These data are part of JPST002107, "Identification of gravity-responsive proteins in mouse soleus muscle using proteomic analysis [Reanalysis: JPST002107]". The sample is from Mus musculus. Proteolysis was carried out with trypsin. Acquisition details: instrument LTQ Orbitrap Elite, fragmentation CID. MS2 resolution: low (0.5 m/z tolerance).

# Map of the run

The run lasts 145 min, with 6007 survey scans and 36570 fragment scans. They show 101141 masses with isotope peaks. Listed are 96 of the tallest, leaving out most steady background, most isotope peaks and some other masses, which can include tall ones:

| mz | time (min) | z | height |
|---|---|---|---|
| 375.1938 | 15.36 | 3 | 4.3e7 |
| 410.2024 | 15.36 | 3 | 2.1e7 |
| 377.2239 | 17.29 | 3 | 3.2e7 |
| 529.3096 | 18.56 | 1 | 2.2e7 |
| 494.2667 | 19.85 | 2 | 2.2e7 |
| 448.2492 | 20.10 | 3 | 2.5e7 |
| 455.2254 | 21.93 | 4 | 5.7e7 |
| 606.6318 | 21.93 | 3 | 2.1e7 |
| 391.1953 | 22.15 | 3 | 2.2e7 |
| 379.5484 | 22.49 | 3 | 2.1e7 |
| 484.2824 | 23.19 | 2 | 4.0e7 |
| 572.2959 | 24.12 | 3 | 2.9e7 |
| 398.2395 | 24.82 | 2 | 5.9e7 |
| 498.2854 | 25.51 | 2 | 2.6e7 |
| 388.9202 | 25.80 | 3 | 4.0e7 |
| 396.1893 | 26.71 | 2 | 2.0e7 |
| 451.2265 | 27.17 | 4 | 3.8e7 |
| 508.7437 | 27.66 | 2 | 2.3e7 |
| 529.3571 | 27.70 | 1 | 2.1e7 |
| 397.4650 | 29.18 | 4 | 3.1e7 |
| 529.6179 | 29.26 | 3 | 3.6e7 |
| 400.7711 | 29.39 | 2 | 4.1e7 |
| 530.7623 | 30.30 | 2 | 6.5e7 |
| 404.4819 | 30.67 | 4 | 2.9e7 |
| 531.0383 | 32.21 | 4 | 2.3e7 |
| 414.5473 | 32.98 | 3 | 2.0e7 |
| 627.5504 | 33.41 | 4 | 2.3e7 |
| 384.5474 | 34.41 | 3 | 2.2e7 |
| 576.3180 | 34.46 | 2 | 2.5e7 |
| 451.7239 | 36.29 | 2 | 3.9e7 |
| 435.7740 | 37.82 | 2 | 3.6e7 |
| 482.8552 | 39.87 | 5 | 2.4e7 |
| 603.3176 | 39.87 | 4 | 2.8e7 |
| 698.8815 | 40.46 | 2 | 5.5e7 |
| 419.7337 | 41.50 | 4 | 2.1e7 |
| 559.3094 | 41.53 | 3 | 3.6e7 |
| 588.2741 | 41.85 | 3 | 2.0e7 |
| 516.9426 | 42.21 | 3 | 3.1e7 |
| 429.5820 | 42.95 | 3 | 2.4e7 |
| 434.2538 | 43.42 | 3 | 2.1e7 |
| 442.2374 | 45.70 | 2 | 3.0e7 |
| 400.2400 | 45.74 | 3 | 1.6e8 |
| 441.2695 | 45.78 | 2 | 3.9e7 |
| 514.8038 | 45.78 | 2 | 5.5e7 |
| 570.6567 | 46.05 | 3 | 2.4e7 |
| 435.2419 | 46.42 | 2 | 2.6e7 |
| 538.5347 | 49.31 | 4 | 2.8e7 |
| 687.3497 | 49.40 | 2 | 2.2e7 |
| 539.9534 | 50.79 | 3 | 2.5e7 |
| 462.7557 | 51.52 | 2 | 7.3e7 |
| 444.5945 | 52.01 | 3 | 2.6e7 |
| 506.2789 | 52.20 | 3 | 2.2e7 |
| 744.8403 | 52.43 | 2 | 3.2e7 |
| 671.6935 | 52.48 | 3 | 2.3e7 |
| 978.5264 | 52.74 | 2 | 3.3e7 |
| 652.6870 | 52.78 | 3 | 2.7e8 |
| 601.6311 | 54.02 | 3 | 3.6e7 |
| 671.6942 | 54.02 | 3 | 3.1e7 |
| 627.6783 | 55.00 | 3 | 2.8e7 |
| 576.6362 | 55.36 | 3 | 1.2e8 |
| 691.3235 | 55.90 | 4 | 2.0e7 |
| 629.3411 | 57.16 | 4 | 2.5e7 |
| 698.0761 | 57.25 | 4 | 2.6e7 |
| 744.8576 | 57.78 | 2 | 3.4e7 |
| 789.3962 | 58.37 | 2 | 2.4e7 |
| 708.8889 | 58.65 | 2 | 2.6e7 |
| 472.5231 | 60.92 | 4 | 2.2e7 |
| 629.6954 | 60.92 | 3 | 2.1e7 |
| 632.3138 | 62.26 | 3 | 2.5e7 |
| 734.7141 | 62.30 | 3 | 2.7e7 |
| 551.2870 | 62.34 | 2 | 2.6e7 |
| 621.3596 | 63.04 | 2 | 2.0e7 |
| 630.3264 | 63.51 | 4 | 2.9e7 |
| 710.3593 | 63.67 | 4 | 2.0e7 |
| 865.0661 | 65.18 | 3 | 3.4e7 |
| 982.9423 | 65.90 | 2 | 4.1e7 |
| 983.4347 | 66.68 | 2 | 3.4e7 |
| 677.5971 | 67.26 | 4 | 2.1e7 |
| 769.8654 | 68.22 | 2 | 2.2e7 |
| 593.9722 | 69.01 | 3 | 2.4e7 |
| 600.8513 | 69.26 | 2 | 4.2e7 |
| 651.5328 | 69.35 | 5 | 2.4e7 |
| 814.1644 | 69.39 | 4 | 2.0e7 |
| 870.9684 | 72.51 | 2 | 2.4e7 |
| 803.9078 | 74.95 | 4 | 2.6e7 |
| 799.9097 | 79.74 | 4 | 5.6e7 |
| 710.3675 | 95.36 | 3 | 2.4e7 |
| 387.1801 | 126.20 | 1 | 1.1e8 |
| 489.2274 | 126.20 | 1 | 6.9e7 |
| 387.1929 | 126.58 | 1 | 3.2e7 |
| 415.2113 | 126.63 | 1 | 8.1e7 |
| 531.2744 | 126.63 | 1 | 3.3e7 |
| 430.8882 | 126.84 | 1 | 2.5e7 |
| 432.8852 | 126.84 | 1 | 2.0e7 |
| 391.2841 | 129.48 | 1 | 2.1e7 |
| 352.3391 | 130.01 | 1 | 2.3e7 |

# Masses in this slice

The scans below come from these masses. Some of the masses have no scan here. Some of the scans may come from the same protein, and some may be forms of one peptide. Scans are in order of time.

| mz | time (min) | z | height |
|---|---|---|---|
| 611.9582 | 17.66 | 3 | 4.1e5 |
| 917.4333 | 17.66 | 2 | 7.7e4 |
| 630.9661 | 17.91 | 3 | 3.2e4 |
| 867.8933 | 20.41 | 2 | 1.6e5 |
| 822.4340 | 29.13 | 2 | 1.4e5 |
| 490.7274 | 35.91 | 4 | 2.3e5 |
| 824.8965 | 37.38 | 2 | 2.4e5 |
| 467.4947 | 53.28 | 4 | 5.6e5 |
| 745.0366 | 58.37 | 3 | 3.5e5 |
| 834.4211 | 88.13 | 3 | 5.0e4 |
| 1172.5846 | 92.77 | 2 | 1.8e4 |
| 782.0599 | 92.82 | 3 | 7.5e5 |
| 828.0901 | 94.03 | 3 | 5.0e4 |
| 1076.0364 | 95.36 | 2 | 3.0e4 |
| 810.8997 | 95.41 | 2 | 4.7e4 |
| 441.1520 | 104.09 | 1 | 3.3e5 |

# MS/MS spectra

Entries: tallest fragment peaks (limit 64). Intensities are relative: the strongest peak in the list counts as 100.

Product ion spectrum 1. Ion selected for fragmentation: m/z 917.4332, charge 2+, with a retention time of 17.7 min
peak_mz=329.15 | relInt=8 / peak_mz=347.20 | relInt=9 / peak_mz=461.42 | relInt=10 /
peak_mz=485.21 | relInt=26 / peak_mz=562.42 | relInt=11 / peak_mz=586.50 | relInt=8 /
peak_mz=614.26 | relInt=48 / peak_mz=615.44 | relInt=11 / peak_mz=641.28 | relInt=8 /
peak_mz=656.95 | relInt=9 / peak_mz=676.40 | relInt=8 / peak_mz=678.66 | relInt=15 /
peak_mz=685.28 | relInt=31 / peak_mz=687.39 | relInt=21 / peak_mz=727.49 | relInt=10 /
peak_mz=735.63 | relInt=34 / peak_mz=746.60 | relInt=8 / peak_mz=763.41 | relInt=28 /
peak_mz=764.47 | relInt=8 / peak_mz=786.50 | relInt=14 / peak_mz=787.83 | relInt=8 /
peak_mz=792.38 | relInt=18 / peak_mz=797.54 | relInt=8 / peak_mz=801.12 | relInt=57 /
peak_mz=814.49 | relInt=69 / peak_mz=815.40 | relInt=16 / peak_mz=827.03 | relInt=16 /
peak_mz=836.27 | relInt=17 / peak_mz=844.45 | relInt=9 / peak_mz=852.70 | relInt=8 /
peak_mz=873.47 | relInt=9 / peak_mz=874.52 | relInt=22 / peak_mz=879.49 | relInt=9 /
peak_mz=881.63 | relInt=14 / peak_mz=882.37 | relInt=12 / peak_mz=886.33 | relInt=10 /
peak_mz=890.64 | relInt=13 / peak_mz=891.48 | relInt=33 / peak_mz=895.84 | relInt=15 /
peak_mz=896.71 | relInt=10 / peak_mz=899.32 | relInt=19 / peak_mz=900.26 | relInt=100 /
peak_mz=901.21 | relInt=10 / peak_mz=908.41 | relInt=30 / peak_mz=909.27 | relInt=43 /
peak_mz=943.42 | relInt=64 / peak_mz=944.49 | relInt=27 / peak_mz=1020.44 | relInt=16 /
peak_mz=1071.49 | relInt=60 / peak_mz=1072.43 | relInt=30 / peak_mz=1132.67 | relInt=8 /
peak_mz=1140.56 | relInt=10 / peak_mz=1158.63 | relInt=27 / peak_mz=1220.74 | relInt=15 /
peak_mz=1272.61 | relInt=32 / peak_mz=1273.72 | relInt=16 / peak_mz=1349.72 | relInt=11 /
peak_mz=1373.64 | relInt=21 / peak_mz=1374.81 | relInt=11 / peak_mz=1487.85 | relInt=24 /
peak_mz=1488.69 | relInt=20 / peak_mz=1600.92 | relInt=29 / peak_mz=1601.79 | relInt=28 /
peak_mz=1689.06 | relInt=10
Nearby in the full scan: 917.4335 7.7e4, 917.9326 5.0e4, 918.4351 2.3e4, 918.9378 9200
Candidates, best first:
#1 RQAEEAEEQSNTNLSK | very high, 99%
Protein: Myosin-2 (Myh2, G3UW82)
Ions assigned: 329.15 = y_3-H2O | 347.20 = y_3 | 461.42 = y_4 | 485.21 = b_4 | 562.42 = y_5 | 614.26 = b_5 | 615.44 = b_5 iso1 | 676.40 = y_6 | 685.28 = b_6 | 687.39 = b_12++ | 746.60 = y_7-NH3 | 763.41 = y_7 | 764.47 = y_7 iso1 | 786.50 = a_7 | 797.54 = b_7-NH3 | 801.12 = b_14++ | 814.49 = b_7 | 815.40 = b_7 iso1 | 844.45 = b_15++ | 873.47 = y_8-H2O | 874.52 = y_8-NH3 | 891.48 = y_8 | 908.41 = p-H2O++ | 909.27 = p-NH3++ | 943.42 = b_8 | 944.49 = b_8 iso1 | 1020.44 = y_9 | 1071.49 = b_9 | 1072.43 = b_9 iso1 | 1132.67 = y_10-NH3 | 1140.56 = b_10-H2O | 1158.63 = b_10 | 1220.74 = y_11 | 1272.61 = b_11 | 1273.72 = b_11 iso1 | 1349.72 = y_12 | 1373.64 = b_12 | 1374.81 = b_12 iso1 | 1487.85 = b_13 | 1488.69 = b_13 iso1 | 1600.92 = b_14 | 1601.79 = b_14 iso1

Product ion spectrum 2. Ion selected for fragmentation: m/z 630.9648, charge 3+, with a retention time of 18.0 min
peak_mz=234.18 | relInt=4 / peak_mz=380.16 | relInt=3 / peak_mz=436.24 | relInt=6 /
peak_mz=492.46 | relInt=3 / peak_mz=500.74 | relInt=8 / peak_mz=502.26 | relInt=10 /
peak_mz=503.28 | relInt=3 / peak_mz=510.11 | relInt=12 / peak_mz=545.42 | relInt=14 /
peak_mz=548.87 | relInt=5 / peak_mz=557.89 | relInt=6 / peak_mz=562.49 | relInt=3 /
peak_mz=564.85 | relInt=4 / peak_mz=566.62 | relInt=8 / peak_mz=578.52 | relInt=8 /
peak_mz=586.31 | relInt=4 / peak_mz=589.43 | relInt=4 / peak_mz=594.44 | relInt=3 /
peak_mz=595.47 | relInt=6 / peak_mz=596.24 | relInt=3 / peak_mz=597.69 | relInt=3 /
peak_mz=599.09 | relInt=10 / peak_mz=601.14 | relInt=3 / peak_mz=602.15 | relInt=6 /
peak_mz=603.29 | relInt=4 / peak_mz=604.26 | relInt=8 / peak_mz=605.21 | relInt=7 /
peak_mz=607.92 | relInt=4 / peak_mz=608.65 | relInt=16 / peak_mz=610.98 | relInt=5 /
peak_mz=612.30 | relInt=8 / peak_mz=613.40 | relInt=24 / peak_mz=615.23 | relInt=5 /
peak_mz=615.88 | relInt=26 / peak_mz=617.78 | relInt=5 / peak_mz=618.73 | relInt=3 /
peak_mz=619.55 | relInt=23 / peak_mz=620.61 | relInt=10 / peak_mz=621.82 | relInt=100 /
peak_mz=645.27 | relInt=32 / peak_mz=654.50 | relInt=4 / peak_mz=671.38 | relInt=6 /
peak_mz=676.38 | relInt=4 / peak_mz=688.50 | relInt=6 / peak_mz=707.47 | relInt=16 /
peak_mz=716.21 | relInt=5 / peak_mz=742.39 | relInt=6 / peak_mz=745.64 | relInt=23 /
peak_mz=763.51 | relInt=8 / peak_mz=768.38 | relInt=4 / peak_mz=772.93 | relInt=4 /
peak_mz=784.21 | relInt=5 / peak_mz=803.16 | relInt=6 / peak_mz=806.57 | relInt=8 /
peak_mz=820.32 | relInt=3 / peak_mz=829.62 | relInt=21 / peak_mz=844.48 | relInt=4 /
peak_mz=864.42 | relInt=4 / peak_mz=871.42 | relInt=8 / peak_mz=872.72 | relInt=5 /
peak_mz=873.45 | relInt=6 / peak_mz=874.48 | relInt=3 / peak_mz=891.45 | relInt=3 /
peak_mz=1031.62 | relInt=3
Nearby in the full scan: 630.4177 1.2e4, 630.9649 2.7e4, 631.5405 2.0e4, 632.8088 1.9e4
Candidates, best first:
#1 [+57.0215]-RQAEEAEEQSNTNLSK | very low, 35%
#2 RQAEE[+57.0215]AEEQSNTNLSK | very low, 20%
#3 RQAE[+57.0215]EAEEQSNTNLSK | very low, 20%
Localization is not certain.
Protein: Myosin-2 (Myh2, G3UW82), if the peptide is right
Ions assigned (top candidate): 234.18 = y_2 | 500.74 = b_8++ | 545.42 = y_5-NH3 | 562.49 = y_5 | 564.85 = b_9++ | 608.65 = b_10++ | 610.98 = y_11++ | 671.38 = b_5 | 676.38 = y_6 | 742.39 = b_6 | 763.51 = y_7 | 772.93 = b_13++ | 829.62 = b_14++ | 871.42 = b_7 | 891.45 = y_8

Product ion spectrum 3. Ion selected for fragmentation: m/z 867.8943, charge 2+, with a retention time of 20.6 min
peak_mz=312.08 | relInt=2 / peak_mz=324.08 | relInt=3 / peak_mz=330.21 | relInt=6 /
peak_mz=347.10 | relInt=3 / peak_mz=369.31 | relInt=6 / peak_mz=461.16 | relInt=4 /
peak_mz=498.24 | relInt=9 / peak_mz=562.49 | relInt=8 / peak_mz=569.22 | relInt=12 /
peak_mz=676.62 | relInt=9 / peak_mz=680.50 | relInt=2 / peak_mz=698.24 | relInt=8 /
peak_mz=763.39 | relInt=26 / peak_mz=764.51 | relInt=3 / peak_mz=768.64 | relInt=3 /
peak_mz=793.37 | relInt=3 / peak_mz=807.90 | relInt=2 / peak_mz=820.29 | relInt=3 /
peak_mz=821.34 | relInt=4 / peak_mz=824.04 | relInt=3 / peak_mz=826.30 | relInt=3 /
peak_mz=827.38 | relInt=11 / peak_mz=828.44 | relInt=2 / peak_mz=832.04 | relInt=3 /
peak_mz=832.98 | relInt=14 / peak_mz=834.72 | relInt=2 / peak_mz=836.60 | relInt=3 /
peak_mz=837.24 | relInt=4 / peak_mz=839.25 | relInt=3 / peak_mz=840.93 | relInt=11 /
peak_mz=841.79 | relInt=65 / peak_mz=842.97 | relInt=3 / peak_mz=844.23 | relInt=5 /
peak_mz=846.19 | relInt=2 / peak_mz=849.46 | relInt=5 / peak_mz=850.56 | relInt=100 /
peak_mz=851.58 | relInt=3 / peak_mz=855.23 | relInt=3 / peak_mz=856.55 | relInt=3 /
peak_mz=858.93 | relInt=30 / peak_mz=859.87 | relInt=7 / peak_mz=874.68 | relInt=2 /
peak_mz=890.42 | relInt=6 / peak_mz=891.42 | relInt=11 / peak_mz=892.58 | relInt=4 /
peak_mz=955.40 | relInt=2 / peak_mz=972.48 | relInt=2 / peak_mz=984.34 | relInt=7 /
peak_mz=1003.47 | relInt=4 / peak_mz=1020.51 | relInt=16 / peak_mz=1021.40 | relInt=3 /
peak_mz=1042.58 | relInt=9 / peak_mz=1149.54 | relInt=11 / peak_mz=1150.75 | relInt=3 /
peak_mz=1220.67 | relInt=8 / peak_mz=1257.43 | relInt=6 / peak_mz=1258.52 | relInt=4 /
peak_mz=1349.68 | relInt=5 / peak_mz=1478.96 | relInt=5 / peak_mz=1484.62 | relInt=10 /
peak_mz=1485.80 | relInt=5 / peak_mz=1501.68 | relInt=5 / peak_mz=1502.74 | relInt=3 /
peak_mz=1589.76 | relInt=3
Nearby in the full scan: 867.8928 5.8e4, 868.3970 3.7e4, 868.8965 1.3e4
Candidates, best first:
#1 QAE[+57.0215]EAEEQSNTNLSK | low, 40%
#2 QAEE[+57.0215]AEEQSNTNLSK | very low, 15%
#3 [+57.0215]-QAEEAEEQSNTNLSK | very low, 10%
Localization is not certain.
Protein: Myosin-2 (Myh2, G3UW82), if the peptide is right
Ions assigned (top candidate): 330.21 = y_3-NH3 | 347.10 = y_3 | 369.31 = b_3-NH3 | 461.16 = y_4 | 498.24 = b_4-NH3 | 562.49 = y_5 | 569.22 = b_5-NH3 | 676.62 = y_6 | 698.24 = b_6-NH3 | 763.39 = y_7 | 764.51 = y_7 iso1 | 826.30 = b_7-H2O | 827.38 = b_7-NH3 | 828.44 = b_7-NH3 iso1 | 844.23 = b_7 | 858.93 = p-H2O++ | 891.42 = y_8 | 892.58 = y_8 iso1 | 955.40 = b_8-NH3 | 972.48 = b_8 | 1003.47 = y_9-NH3 | 1020.51 = y_9 | 1021.40 = y_9 iso1 | 1042.58 = b_9-NH3 | 1149.54 = y_10 | 1220.67 = y_11 | 1257.43 = b_11-NH3 | 1258.52 = b_11-NH3 iso1 | 1349.68 = y_12 | 1484.62 = b_13-NH3 | 1485.80 = b_13-NH3 iso1 | 1501.68 = b_13 | 1502.74 = b_13 iso1 | 1589.76 = y_14-NH3

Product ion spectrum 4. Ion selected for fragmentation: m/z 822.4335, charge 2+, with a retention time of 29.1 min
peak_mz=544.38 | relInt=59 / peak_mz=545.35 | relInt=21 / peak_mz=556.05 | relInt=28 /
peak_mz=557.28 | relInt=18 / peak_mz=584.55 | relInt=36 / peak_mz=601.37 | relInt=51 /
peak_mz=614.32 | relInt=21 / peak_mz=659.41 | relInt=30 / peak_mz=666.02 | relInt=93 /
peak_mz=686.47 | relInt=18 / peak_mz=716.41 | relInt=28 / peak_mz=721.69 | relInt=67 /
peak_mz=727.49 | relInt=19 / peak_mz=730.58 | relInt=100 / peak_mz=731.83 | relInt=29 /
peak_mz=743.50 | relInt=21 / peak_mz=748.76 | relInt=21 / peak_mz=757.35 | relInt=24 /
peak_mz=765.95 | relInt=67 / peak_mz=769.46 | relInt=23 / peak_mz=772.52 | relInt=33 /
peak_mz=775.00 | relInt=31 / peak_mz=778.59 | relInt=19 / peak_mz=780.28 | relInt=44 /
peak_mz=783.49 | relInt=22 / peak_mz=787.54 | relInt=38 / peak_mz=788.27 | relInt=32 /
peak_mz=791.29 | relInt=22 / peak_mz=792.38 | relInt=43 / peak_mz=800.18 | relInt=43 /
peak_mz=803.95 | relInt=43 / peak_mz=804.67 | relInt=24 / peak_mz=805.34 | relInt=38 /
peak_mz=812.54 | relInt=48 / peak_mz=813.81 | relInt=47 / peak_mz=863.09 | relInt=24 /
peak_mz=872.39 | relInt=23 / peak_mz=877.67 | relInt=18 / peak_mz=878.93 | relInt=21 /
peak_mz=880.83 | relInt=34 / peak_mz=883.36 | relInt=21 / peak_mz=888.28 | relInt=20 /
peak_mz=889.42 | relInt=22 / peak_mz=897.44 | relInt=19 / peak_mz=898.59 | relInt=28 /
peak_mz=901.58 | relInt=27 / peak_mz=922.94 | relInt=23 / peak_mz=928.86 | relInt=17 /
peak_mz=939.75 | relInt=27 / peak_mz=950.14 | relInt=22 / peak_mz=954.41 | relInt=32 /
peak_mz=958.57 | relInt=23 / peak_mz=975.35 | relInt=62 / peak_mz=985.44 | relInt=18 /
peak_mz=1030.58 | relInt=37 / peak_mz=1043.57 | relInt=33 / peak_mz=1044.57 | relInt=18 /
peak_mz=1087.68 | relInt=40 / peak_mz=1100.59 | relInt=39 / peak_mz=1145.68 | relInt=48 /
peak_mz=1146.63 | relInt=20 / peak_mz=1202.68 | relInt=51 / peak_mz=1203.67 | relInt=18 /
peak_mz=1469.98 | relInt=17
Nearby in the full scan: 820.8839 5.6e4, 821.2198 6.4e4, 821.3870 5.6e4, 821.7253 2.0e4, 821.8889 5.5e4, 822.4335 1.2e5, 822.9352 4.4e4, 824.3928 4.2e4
Candidates, best first:
#1 IAEK[+57.0215]DEEIDQLKR | very low, 30%
#2 IAEKD[+57.0215]EEIDQLKR | very low, 20%
#3 IAEKDE[+57.0215]EIDQLKR | very low, 10%
#4 IAEKDEE[+57.0215]IDQLKR | very low, 10%
Localization is not certain.
Protein: Myosin-2 (Myh2, G3UW82) (or a close relative), if the peptide is right
Ions assigned (top candidate): 544.38 = y_4 | 545.35 = y_4 iso1 | 614.32 = b_5 | 659.41 = y_5 | 666.02 = y_10++ | 730.58 = y_11++ | 743.50 = b_6 | 765.95 = y_12++ | 772.52 = y_6 | 813.81 = p-H2O++ | 872.39 = b_7 | 901.58 = y_7 | 985.44 = b_8 | 1030.58 = y_8 | 1100.59 = b_9 | 1145.68 = y_9 | 1146.63 = y_9 iso1

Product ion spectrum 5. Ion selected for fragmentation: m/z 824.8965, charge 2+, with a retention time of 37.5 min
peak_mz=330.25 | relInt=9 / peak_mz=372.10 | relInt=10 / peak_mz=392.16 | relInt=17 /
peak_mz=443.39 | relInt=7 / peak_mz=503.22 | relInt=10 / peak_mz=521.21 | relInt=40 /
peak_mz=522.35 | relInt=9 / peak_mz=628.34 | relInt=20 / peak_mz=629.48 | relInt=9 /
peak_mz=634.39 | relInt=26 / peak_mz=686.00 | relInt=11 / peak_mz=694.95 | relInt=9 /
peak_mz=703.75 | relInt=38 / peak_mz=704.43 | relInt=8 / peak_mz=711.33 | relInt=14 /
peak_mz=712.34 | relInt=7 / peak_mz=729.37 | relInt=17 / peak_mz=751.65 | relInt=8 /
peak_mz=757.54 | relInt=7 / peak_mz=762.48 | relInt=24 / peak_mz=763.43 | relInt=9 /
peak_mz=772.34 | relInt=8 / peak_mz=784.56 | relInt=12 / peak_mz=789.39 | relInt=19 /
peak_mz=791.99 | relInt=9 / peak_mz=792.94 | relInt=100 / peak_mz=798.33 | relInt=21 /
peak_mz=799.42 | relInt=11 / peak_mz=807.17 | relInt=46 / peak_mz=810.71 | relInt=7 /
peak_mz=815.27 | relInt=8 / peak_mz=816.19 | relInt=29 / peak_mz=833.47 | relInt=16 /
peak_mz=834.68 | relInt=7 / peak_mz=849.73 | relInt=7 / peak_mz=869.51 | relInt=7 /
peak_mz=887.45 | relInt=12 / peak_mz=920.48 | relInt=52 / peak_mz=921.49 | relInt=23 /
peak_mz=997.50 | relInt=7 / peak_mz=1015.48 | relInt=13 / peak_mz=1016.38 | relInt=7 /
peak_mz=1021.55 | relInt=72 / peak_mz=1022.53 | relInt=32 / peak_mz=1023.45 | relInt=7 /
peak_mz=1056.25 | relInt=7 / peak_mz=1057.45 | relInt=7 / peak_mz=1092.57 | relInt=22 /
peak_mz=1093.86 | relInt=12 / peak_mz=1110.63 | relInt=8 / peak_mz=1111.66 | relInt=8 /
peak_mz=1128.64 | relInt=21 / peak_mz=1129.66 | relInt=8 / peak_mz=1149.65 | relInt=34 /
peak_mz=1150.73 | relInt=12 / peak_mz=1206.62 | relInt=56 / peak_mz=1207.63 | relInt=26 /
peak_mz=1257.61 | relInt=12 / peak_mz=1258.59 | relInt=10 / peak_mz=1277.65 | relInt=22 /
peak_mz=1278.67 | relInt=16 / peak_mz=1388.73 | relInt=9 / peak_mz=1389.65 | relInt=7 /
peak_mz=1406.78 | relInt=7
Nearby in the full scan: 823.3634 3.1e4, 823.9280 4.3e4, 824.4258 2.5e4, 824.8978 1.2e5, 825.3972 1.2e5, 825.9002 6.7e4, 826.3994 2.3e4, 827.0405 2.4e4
Candidates, best first:
#1 LEEAGGATSAQIEMNK | very high, 99%
Protein: Myosin-2 (Myh2, G3UW82) (or a close relative)
Ions assigned: 372.10 = b_3 | 392.16 = y_3 | 443.39 = b_4 | 503.22 = y_4-H2O | 521.21 = y_4 | 522.35 = y_4 iso1 | 628.34 = b_7 | 629.48 = b_7 iso1 | 634.39 = y_5 | 703.75 = y_14++ | 711.33 = b_8-H2O | 712.34 = b_8-H2O iso1 | 729.37 = b_8 | 762.48 = y_6 | 763.43 = y_6 iso1 | 798.33 = b_9-H2O | 799.42 = b_9-H2O iso1 | 816.19 = p-H2O++ | 833.47 = y_7 | 869.51 = b_10-H2O | 887.45 = b_10 | 920.48 = y_8 | 921.49 = y_8 iso1 | 997.50 = b_11-H2O | 1015.48 = b_11 | 1016.38 = b_11 iso1 | 1021.55 = y_9 | 1022.53 = y_9 iso1 | 1092.57 = y_10 | 1110.63 = b_12-H2O | 1128.64 = b_12 | 1129.66 = b_12 iso1 | 1149.65 = y_11 | 1150.73 = y_11 iso1 | 1206.62 = y_12 | 1207.63 = y_12 iso1 | 1257.61 = b_13 | 1258.59 = b_13 iso1 | 1277.65 = y_13 | 1278.67 = y_13 iso1 | 1388.73 = b_14 or y_14-H2O | 1406.78 = y_14

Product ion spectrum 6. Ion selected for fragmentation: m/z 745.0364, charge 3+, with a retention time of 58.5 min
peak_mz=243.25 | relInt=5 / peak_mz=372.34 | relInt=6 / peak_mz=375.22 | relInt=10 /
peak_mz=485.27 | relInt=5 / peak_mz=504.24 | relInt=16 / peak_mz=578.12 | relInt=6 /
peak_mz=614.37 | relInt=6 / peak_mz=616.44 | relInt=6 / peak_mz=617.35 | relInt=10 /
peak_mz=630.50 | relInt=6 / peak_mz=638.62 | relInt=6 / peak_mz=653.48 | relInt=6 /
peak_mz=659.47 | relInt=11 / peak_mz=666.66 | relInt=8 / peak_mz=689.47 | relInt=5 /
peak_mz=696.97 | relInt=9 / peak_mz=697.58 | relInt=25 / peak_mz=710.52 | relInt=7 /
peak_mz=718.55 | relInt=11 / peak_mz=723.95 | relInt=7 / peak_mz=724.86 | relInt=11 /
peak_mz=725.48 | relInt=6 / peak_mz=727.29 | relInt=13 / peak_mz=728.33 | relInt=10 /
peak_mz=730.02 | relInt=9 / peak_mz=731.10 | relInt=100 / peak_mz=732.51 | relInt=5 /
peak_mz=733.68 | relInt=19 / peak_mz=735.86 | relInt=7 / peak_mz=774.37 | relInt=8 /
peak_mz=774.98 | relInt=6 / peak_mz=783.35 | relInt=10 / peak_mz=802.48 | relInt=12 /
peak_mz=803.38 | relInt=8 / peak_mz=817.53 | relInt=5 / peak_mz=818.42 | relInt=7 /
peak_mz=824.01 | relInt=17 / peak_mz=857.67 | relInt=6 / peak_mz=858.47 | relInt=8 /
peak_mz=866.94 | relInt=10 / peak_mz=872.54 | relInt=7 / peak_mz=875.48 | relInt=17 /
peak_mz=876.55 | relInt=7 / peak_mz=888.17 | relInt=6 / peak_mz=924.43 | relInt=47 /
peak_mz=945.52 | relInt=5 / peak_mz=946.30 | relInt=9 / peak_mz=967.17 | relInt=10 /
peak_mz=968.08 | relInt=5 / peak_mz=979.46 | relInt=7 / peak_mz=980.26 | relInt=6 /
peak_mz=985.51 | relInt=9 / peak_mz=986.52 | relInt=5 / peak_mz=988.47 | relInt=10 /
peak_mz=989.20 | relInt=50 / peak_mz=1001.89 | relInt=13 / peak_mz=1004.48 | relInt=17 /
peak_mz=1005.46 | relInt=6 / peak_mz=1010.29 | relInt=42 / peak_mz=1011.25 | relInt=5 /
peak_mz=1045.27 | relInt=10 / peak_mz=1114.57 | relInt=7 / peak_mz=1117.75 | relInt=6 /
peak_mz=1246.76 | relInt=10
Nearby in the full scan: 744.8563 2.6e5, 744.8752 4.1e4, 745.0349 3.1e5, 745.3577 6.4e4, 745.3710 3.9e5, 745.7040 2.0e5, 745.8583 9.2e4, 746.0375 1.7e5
Candidates, best first:
#1 TLEDQVSELKSKEEE[+57.0215]QQR | low, 45%
#2 TLEDQVSELKSKE[+57.0215]EEQQR | very low, 15%
#3 TLEDQVSELKSKEE[+57.0215]EQQR | very low, 5%
Localization is not certain.
Protein: Myosin-2 (Myh2, G3UW82) (or a close relative), if the peptide is right
Ions assigned (top candidate): 617.35 = y_4 | 666.66 = y_10++ | 731.10 = y_11++ | 774.37 = y_12++ | 824.01 = y_13++ | 875.48 = y_6 | 876.55 = y_6 iso1 | 888.17 = y_14++ | 945.52 = y_15++ | 985.51 = y_7-H2O | 1010.29 = y_16++

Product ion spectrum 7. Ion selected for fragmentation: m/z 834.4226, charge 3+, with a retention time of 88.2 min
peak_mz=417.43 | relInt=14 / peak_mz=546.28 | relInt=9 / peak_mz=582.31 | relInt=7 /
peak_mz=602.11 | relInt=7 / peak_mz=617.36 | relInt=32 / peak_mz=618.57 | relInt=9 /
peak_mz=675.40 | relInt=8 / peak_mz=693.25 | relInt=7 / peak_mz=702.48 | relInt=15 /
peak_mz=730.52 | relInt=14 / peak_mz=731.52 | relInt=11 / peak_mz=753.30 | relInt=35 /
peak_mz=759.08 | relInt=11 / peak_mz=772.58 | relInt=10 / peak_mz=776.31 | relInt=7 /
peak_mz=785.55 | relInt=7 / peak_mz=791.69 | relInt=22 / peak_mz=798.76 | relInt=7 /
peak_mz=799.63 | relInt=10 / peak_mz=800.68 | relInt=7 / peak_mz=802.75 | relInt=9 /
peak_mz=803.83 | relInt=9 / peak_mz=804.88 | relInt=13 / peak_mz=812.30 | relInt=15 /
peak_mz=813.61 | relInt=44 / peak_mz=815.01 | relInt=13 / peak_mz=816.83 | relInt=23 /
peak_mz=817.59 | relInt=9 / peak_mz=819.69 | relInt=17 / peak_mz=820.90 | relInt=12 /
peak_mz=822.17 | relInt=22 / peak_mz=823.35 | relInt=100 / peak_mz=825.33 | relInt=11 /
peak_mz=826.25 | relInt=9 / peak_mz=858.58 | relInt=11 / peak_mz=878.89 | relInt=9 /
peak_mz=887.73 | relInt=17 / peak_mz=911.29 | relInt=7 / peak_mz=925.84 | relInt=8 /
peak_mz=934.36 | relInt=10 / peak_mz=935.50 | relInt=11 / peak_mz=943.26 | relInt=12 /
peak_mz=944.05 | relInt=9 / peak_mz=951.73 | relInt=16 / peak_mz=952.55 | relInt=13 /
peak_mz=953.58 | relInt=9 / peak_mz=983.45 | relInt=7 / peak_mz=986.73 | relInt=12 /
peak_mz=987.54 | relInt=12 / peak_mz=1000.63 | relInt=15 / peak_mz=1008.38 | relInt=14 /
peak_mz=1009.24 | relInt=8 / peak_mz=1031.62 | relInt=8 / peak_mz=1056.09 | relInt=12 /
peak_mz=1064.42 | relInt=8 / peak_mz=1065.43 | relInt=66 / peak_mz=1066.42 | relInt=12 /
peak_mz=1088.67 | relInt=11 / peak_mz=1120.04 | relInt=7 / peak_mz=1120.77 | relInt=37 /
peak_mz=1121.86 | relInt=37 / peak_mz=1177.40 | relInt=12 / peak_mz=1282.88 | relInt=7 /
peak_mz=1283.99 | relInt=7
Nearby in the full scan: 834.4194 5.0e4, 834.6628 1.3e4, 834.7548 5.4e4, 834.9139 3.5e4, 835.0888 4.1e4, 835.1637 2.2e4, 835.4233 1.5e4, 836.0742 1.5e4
Candidates, best first:
#1 ENKNLQQ[+0.9840]EISDLTEQIAEGGKR | very low, 35%
#2 ENKN[+0.9840]LQQEISDLTEQIAEGGKR | very low, 30%
#3 ENKNLQ[+0.9840]QEISDLTEQIAEGGKR | very low, 20%
#4 EN[+0.9840]KNLQQEISDLTEQIAEGGKR | very low, 10%
Localization is not certain.
Protein: Myosin-2 (Myh2, G3UW82) (or a close relative)
Ions assigned (top candidate): 417.43 = y_4 | 546.28 = y_5 | 582.31 = b_5-NH3 | 617.36 = y_6 | 702.48 = y_13++ | 730.52 = y_7 | 759.08 = y_14++ | 791.69 = y_21+++ | 813.61 = b_14-H2O++ | 823.35 = y_15++ | 858.58 = y_8 | 943.26 = b_16++ or y_17-H2O++ | 987.54 = y_9 | 1065.43 = y_19++ | 1088.67 = y_10 | 1120.77 = y_20-H2O++

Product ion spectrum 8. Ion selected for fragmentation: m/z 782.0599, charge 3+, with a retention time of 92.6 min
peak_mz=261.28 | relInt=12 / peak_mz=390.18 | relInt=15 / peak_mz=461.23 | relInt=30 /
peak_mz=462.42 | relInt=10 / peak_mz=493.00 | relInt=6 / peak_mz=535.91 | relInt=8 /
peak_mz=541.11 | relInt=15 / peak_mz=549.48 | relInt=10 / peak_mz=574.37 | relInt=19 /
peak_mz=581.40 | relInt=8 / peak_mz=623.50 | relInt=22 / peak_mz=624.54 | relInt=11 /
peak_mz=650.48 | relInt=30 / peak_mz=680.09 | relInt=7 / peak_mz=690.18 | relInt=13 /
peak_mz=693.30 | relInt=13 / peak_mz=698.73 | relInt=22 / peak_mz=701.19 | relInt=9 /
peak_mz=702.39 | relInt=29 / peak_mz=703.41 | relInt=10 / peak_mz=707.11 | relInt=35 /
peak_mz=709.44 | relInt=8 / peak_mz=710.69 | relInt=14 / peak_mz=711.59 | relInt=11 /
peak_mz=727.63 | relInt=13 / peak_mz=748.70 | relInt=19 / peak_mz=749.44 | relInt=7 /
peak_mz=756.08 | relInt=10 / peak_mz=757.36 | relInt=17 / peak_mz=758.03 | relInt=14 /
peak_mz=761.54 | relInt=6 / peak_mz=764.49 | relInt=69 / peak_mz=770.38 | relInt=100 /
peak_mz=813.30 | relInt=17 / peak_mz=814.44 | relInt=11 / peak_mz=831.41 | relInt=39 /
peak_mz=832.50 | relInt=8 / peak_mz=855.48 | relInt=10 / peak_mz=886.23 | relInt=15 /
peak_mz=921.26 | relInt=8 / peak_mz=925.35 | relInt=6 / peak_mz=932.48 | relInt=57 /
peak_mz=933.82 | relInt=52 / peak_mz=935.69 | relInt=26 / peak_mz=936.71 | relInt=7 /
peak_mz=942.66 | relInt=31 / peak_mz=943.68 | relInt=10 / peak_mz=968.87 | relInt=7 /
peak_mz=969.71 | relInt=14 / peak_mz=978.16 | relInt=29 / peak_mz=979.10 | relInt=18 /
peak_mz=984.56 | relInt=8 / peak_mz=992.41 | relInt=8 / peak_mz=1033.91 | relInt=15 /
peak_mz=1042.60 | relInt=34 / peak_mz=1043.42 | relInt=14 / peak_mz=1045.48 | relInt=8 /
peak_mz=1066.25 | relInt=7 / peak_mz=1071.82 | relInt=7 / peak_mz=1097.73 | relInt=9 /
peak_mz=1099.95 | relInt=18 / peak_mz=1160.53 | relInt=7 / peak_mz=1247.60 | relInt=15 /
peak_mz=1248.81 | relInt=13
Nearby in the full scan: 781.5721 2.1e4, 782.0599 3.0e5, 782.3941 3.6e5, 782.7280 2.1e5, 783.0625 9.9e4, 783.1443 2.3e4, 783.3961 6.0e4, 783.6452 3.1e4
Candidates, best first:
#1 ENKNLQQEISDLTEQIAEGGK | very high, 99%
Protein: Myosin-2 (Myh2, G3UW82) (or a close relative)
Ions assigned: 261.28 = y_3 | 390.18 = y_4 | 461.23 = y_5 | 462.42 = y_5 iso1 | 493.00 = b_8++ | 549.48 = b_9++ | 574.37 = y_6 | 650.48 = b_11++ | 701.19 = y_19+++ | 702.39 = y_7 | 703.41 = y_7 iso1 | 707.11 = b_12++ | 709.44 = b_6-H2O | 757.36 = b_13++ | 831.41 = y_8 | 832.50 = y_8 iso1 | 855.48 = b_7 | 886.23 = b_15++ | 932.48 = y_9 | 942.66 = b_16++ | 978.16 = b_17++ or y_18-H2O++ | 984.56 = b_8 | 1042.60 = b_18++ | 1045.48 = y_10 | 1160.53 = y_11 | 1247.60 = y_12

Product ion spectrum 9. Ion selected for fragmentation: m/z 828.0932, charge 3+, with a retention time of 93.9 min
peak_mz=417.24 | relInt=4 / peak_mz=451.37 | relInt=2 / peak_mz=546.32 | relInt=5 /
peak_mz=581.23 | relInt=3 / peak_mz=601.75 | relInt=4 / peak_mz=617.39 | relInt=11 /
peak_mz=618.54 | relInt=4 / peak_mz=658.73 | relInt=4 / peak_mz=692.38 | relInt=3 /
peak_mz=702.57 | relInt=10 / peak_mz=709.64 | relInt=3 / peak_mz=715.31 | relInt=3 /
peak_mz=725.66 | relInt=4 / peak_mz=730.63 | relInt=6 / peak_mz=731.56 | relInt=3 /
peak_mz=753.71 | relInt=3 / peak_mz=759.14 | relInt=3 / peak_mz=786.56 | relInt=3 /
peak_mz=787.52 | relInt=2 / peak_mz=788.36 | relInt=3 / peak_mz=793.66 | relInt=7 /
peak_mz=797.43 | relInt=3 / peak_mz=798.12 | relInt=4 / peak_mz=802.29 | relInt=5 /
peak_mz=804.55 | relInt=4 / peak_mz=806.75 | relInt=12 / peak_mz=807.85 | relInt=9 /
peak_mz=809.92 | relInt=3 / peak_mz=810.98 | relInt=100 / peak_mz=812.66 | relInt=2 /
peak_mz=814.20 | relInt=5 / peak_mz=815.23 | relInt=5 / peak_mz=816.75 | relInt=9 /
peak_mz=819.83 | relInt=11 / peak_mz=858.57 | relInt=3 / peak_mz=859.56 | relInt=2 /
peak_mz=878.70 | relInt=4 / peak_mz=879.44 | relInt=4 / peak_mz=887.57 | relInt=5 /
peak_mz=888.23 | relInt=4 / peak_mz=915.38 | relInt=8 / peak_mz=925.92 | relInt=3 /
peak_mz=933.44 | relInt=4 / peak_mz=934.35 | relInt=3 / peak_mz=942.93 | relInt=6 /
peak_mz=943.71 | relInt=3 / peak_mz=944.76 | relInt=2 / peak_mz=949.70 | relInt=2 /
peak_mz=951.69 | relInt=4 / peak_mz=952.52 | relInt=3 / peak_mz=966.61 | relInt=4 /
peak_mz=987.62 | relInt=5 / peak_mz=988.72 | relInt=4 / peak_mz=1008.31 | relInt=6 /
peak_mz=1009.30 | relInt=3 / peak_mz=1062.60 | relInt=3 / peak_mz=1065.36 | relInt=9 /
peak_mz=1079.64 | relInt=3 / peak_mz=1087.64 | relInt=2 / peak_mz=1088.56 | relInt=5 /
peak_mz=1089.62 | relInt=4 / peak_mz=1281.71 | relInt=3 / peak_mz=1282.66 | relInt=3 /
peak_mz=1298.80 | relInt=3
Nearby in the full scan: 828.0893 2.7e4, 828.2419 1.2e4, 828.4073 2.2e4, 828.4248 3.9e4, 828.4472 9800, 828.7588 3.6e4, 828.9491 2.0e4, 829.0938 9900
Candidates, best first:
#1 [-18.0106]-ENKNLQQEISDLTEQIAEGGKR | moderate, 70%
Protein: Myosin-2 (Myh2, G3UW82) (or a close relative), if the peptide is right
Ions assigned: 417.24 = y_4 | 546.32 = y_5 | 617.39 = y_6 | 618.54 = y_6 iso1 | 692.38 = b_6-NH3 | 702.57 = y_13++ | 858.57 = y_8 | 887.57 = y_16++ | 951.69 = y_17++ | 966.61 = b_8 | 987.62 = y_9 | 988.72 = y_9 iso1 | 1065.36 = y_19++ | 1079.64 = b_9 | 1088.56 = y_10 | 1089.62 = y_10 iso1 | 1281.71 = b_11 | 1282.66 = b_11 iso1

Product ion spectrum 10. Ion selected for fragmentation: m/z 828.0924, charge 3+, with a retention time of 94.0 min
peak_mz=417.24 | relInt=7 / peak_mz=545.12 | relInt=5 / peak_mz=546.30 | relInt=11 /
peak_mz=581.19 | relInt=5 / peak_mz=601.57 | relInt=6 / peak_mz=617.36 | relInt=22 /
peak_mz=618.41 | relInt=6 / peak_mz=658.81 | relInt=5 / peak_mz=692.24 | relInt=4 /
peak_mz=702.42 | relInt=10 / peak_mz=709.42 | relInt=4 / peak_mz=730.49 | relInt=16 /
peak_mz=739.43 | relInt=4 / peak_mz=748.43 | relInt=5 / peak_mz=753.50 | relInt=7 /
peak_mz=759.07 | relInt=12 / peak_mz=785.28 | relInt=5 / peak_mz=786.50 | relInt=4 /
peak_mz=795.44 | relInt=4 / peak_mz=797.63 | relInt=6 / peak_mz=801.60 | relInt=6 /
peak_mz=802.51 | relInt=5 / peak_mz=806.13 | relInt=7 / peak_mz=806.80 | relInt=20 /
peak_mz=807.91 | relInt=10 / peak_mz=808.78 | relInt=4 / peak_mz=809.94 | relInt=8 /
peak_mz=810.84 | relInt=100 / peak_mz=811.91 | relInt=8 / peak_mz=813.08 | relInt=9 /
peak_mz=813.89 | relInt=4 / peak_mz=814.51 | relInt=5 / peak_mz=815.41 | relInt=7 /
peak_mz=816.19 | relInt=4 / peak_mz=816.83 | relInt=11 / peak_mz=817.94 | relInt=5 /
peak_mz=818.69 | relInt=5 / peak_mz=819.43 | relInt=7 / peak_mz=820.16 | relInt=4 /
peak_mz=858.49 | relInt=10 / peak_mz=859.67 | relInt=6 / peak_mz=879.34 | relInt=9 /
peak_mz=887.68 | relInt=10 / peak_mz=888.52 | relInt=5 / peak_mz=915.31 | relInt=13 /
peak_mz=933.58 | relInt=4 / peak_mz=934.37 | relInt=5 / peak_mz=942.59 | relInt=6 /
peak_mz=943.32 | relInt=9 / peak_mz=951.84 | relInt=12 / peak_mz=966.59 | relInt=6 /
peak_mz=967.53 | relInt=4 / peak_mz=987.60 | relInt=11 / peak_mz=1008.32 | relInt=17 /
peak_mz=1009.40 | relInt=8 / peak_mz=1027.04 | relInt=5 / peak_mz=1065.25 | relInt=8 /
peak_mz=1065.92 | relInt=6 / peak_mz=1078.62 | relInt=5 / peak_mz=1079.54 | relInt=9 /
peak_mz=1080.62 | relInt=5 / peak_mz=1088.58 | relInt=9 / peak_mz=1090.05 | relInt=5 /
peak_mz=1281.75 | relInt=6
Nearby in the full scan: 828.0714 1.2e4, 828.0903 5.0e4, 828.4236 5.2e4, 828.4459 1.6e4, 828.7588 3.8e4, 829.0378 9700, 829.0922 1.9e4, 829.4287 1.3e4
Candidates, best first:
#1 [-18.0106]-ENKNLQQEISDLTEQIAEGGKR | moderate, 70%
Protein: Myosin-2 (Myh2, G3UW82) (or a close relative), if the peptide is right
Ions assigned: 417.24 = y_4 | 546.30 = y_5 | 601.57 = y_11++ | 617.36 = y_6 | 618.41 = y_6 iso1 | 658.81 = y_12++ | 702.42 = y_13++ | 709.42 = b_6 | 730.49 = y_7 | 748.43 = b_13++ | 759.07 = y_14++ | 813.08 = b_14++ | 819.43 = b_7-H2O | 858.49 = y_8 | 859.67 = y_8 iso1 | 887.68 = y_16++ | 933.58 = b_16++ | 951.84 = y_17++ | 966.59 = b_8 | 967.53 = b_8 iso1 | 987.60 = y_9 | 1008.32 = y_18++ | 1065.25 = y_19++ | 1079.54 = b_9 | 1080.62 = b_9 iso1 | 1088.58 = y_10 | 1281.75 = b_11

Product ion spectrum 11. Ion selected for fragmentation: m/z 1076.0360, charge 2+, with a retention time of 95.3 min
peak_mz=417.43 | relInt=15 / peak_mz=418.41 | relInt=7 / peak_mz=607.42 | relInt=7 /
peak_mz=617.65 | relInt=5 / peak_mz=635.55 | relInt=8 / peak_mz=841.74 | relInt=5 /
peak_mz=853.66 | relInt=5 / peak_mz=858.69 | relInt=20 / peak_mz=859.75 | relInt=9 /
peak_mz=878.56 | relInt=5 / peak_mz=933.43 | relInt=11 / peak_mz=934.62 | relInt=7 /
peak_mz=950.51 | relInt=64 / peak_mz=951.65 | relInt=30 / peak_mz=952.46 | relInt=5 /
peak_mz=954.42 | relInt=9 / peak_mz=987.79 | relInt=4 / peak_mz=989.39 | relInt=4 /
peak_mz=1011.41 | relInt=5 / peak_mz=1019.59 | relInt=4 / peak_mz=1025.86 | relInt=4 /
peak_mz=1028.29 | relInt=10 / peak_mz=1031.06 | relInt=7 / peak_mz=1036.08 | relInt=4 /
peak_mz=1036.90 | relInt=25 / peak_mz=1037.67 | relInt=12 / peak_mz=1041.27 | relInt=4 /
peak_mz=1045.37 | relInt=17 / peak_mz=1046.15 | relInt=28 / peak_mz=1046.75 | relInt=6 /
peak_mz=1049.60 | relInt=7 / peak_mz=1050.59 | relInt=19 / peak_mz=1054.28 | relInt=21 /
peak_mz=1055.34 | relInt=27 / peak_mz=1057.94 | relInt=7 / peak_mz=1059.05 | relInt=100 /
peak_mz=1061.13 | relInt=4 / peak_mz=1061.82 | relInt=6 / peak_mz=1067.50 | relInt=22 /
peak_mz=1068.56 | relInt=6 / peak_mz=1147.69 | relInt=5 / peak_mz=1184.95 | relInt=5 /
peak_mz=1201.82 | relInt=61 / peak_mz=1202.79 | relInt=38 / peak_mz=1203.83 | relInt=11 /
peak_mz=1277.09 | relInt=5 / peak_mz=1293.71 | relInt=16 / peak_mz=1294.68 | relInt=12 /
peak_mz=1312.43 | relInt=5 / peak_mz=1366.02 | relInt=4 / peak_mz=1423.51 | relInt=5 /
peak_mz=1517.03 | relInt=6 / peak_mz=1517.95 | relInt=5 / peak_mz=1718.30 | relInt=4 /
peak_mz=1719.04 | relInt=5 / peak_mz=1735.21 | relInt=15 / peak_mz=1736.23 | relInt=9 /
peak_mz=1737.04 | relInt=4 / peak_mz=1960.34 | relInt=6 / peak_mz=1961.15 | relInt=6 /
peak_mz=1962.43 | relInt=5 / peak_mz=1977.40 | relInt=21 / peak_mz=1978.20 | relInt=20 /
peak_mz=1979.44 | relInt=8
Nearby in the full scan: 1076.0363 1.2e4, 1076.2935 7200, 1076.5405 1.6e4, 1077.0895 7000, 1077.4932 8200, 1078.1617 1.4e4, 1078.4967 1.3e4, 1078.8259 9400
Candidates, best first:
#1 NLQQEISDLTEQIAEGGKR with a sodium ion in place of a proton (+21.982 Da); the site is not settled | low, 40%
Protein: Myosin-2 (Myh2, G3UW82) (or a close relative), if the peptide is right
Ions assigned: 417.43 = y_4 | 607.42 = a_5 | 635.55 = b_5 | 841.74 = y_8-NH3 | 858.69 = y_8 | 859.75 = y_8 iso1 | 933.43 = b_8-NH3 | 934.62 = b_8-NH3 iso1 | 950.51 = b_8 | 951.65 = b_8 iso1 | 987.79 = y_9 | 1046.75 = b_9-NH3 | 1067.50 = p-H2O++ | 1147.69 = b_10-NH3 | 1201.82 = y_11 | 1202.79 = y_11 iso1 | 1293.71 = b_11 | 1294.68 = b_11 iso1 | 1735.21 = b_15 | 1736.23 = b_15 iso1

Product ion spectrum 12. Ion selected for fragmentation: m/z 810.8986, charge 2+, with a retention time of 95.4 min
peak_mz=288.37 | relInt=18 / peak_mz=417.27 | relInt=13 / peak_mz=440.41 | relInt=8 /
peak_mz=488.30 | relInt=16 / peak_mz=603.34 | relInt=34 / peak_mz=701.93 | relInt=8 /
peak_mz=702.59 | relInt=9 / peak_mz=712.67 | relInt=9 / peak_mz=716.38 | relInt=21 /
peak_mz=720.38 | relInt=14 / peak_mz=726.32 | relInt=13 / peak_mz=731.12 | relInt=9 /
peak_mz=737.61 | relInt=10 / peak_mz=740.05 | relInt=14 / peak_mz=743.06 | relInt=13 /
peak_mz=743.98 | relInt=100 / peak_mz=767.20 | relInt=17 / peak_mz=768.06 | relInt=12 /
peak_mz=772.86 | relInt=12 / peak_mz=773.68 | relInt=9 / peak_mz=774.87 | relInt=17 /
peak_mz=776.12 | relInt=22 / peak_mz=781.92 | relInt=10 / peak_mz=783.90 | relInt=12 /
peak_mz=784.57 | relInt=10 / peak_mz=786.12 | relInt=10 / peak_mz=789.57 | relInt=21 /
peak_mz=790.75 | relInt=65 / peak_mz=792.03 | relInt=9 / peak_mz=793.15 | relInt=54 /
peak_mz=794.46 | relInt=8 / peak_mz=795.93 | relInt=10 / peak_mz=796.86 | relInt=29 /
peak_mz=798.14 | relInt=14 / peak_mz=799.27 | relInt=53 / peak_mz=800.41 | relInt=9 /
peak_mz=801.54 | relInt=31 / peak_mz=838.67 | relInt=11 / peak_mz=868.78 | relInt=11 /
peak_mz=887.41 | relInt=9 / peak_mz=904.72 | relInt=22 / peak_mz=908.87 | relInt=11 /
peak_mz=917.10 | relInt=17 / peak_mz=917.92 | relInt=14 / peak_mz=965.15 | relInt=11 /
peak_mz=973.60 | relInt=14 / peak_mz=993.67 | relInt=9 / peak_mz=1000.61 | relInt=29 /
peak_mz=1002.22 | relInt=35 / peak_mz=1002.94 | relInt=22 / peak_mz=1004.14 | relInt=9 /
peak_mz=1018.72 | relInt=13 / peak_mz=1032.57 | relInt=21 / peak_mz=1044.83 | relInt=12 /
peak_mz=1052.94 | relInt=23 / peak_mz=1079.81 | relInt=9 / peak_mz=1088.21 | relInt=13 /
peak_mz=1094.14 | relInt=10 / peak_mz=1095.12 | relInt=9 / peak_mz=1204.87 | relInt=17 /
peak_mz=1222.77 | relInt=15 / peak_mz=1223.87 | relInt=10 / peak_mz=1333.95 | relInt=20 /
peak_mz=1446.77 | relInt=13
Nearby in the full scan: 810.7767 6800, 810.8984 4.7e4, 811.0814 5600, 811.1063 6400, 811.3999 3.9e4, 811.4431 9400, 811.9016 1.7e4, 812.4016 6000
Candidates, best first:
#1 [+43.0058]-VVESMQSTLDAEIR | high, 85%
Protein: Myosin-2 (Myh2, G3UW82) (or a close relative)
Ions assigned: 288.37 = y_2 | 417.27 = y_3 | 440.41 = b_4-H2O | 488.30 = y_4 | 603.34 = y_5 | 716.38 = y_6 | 740.05 = y_13++ | 801.54 = p-H2O++ | 887.41 = b_8-H2O or y_8-NH3 | 904.72 = y_8 | 1000.61 = b_9-H2O | 1018.72 = b_9 | 1032.57 = y_9 | 1446.77 = b_13

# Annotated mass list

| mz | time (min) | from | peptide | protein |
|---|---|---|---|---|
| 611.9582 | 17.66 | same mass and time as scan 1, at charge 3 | RQAEEAEEQSNTNLSK | Myh2 |
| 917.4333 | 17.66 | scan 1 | RQAEEAEEQSNTNLSK | Myh2 |
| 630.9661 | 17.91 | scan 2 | [+57.0215]-RQAEEAEEQSNTNLSK (only a guess) | Myh2, if the peptide is right |
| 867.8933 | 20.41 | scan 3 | QAE[+57.0215]EAEEQSNTNLSK (only a guess) | Myh2, if the peptide is right |
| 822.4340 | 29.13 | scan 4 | IAEK[+57.0215]DEEIDQLKR (only a guess) | Myh2 (or a close relative), if the peptide is right |
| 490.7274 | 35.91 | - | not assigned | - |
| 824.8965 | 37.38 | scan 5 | LEEAGGATSAQIEMNK | Myh2 (or a close relative) |
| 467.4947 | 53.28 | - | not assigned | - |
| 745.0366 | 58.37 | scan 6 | TLEDQVSELKSKEEE[+57.0215]QQR (only a guess) | Myh2 (or a close relative), if the peptide is right |
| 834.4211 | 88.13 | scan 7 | ENKNLQQ[+0.9840]EISDLTEQIAEGGKR (site uncertain) | Myh2 (or a close relative) |
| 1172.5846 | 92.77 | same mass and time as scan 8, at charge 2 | ENKNLQQEISDLTEQIAEGGK | Myh2 (or a close relative) |
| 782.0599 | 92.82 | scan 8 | ENKNLQQEISDLTEQIAEGGK | Myh2 (or a close relative) |
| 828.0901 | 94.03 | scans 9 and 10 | [-18.0106]-ENKNLQQEISDLTEQIAEGGKR (uncertain) | Myh2 (or a close relative), if the peptide is right |
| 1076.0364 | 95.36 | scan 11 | NLQQEISDLTEQIAEGGKR and a sodium ion in place of a proton (+21.982 Da), position not fixed by the fragments (only a guess) | Myh2 (or a close relative), if the peptide is right |
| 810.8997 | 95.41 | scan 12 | [+43.0058]-VVESMQSTLDAEIR | Myh2 (or a close relative) |
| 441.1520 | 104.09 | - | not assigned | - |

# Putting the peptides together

- Scans 1, 5, 7, 8 and 12: 5 peptides of Myosin-2 (Myh2, G3UW82). These scans cover residues 1157-1172, 1508-1529, 1600-1613 and 1887-1902 of its 1942 residues. 4 of the peptides could also come from a close relative. Scans 2, 3, 4, 6, 9, 10 and 11 may belong here too.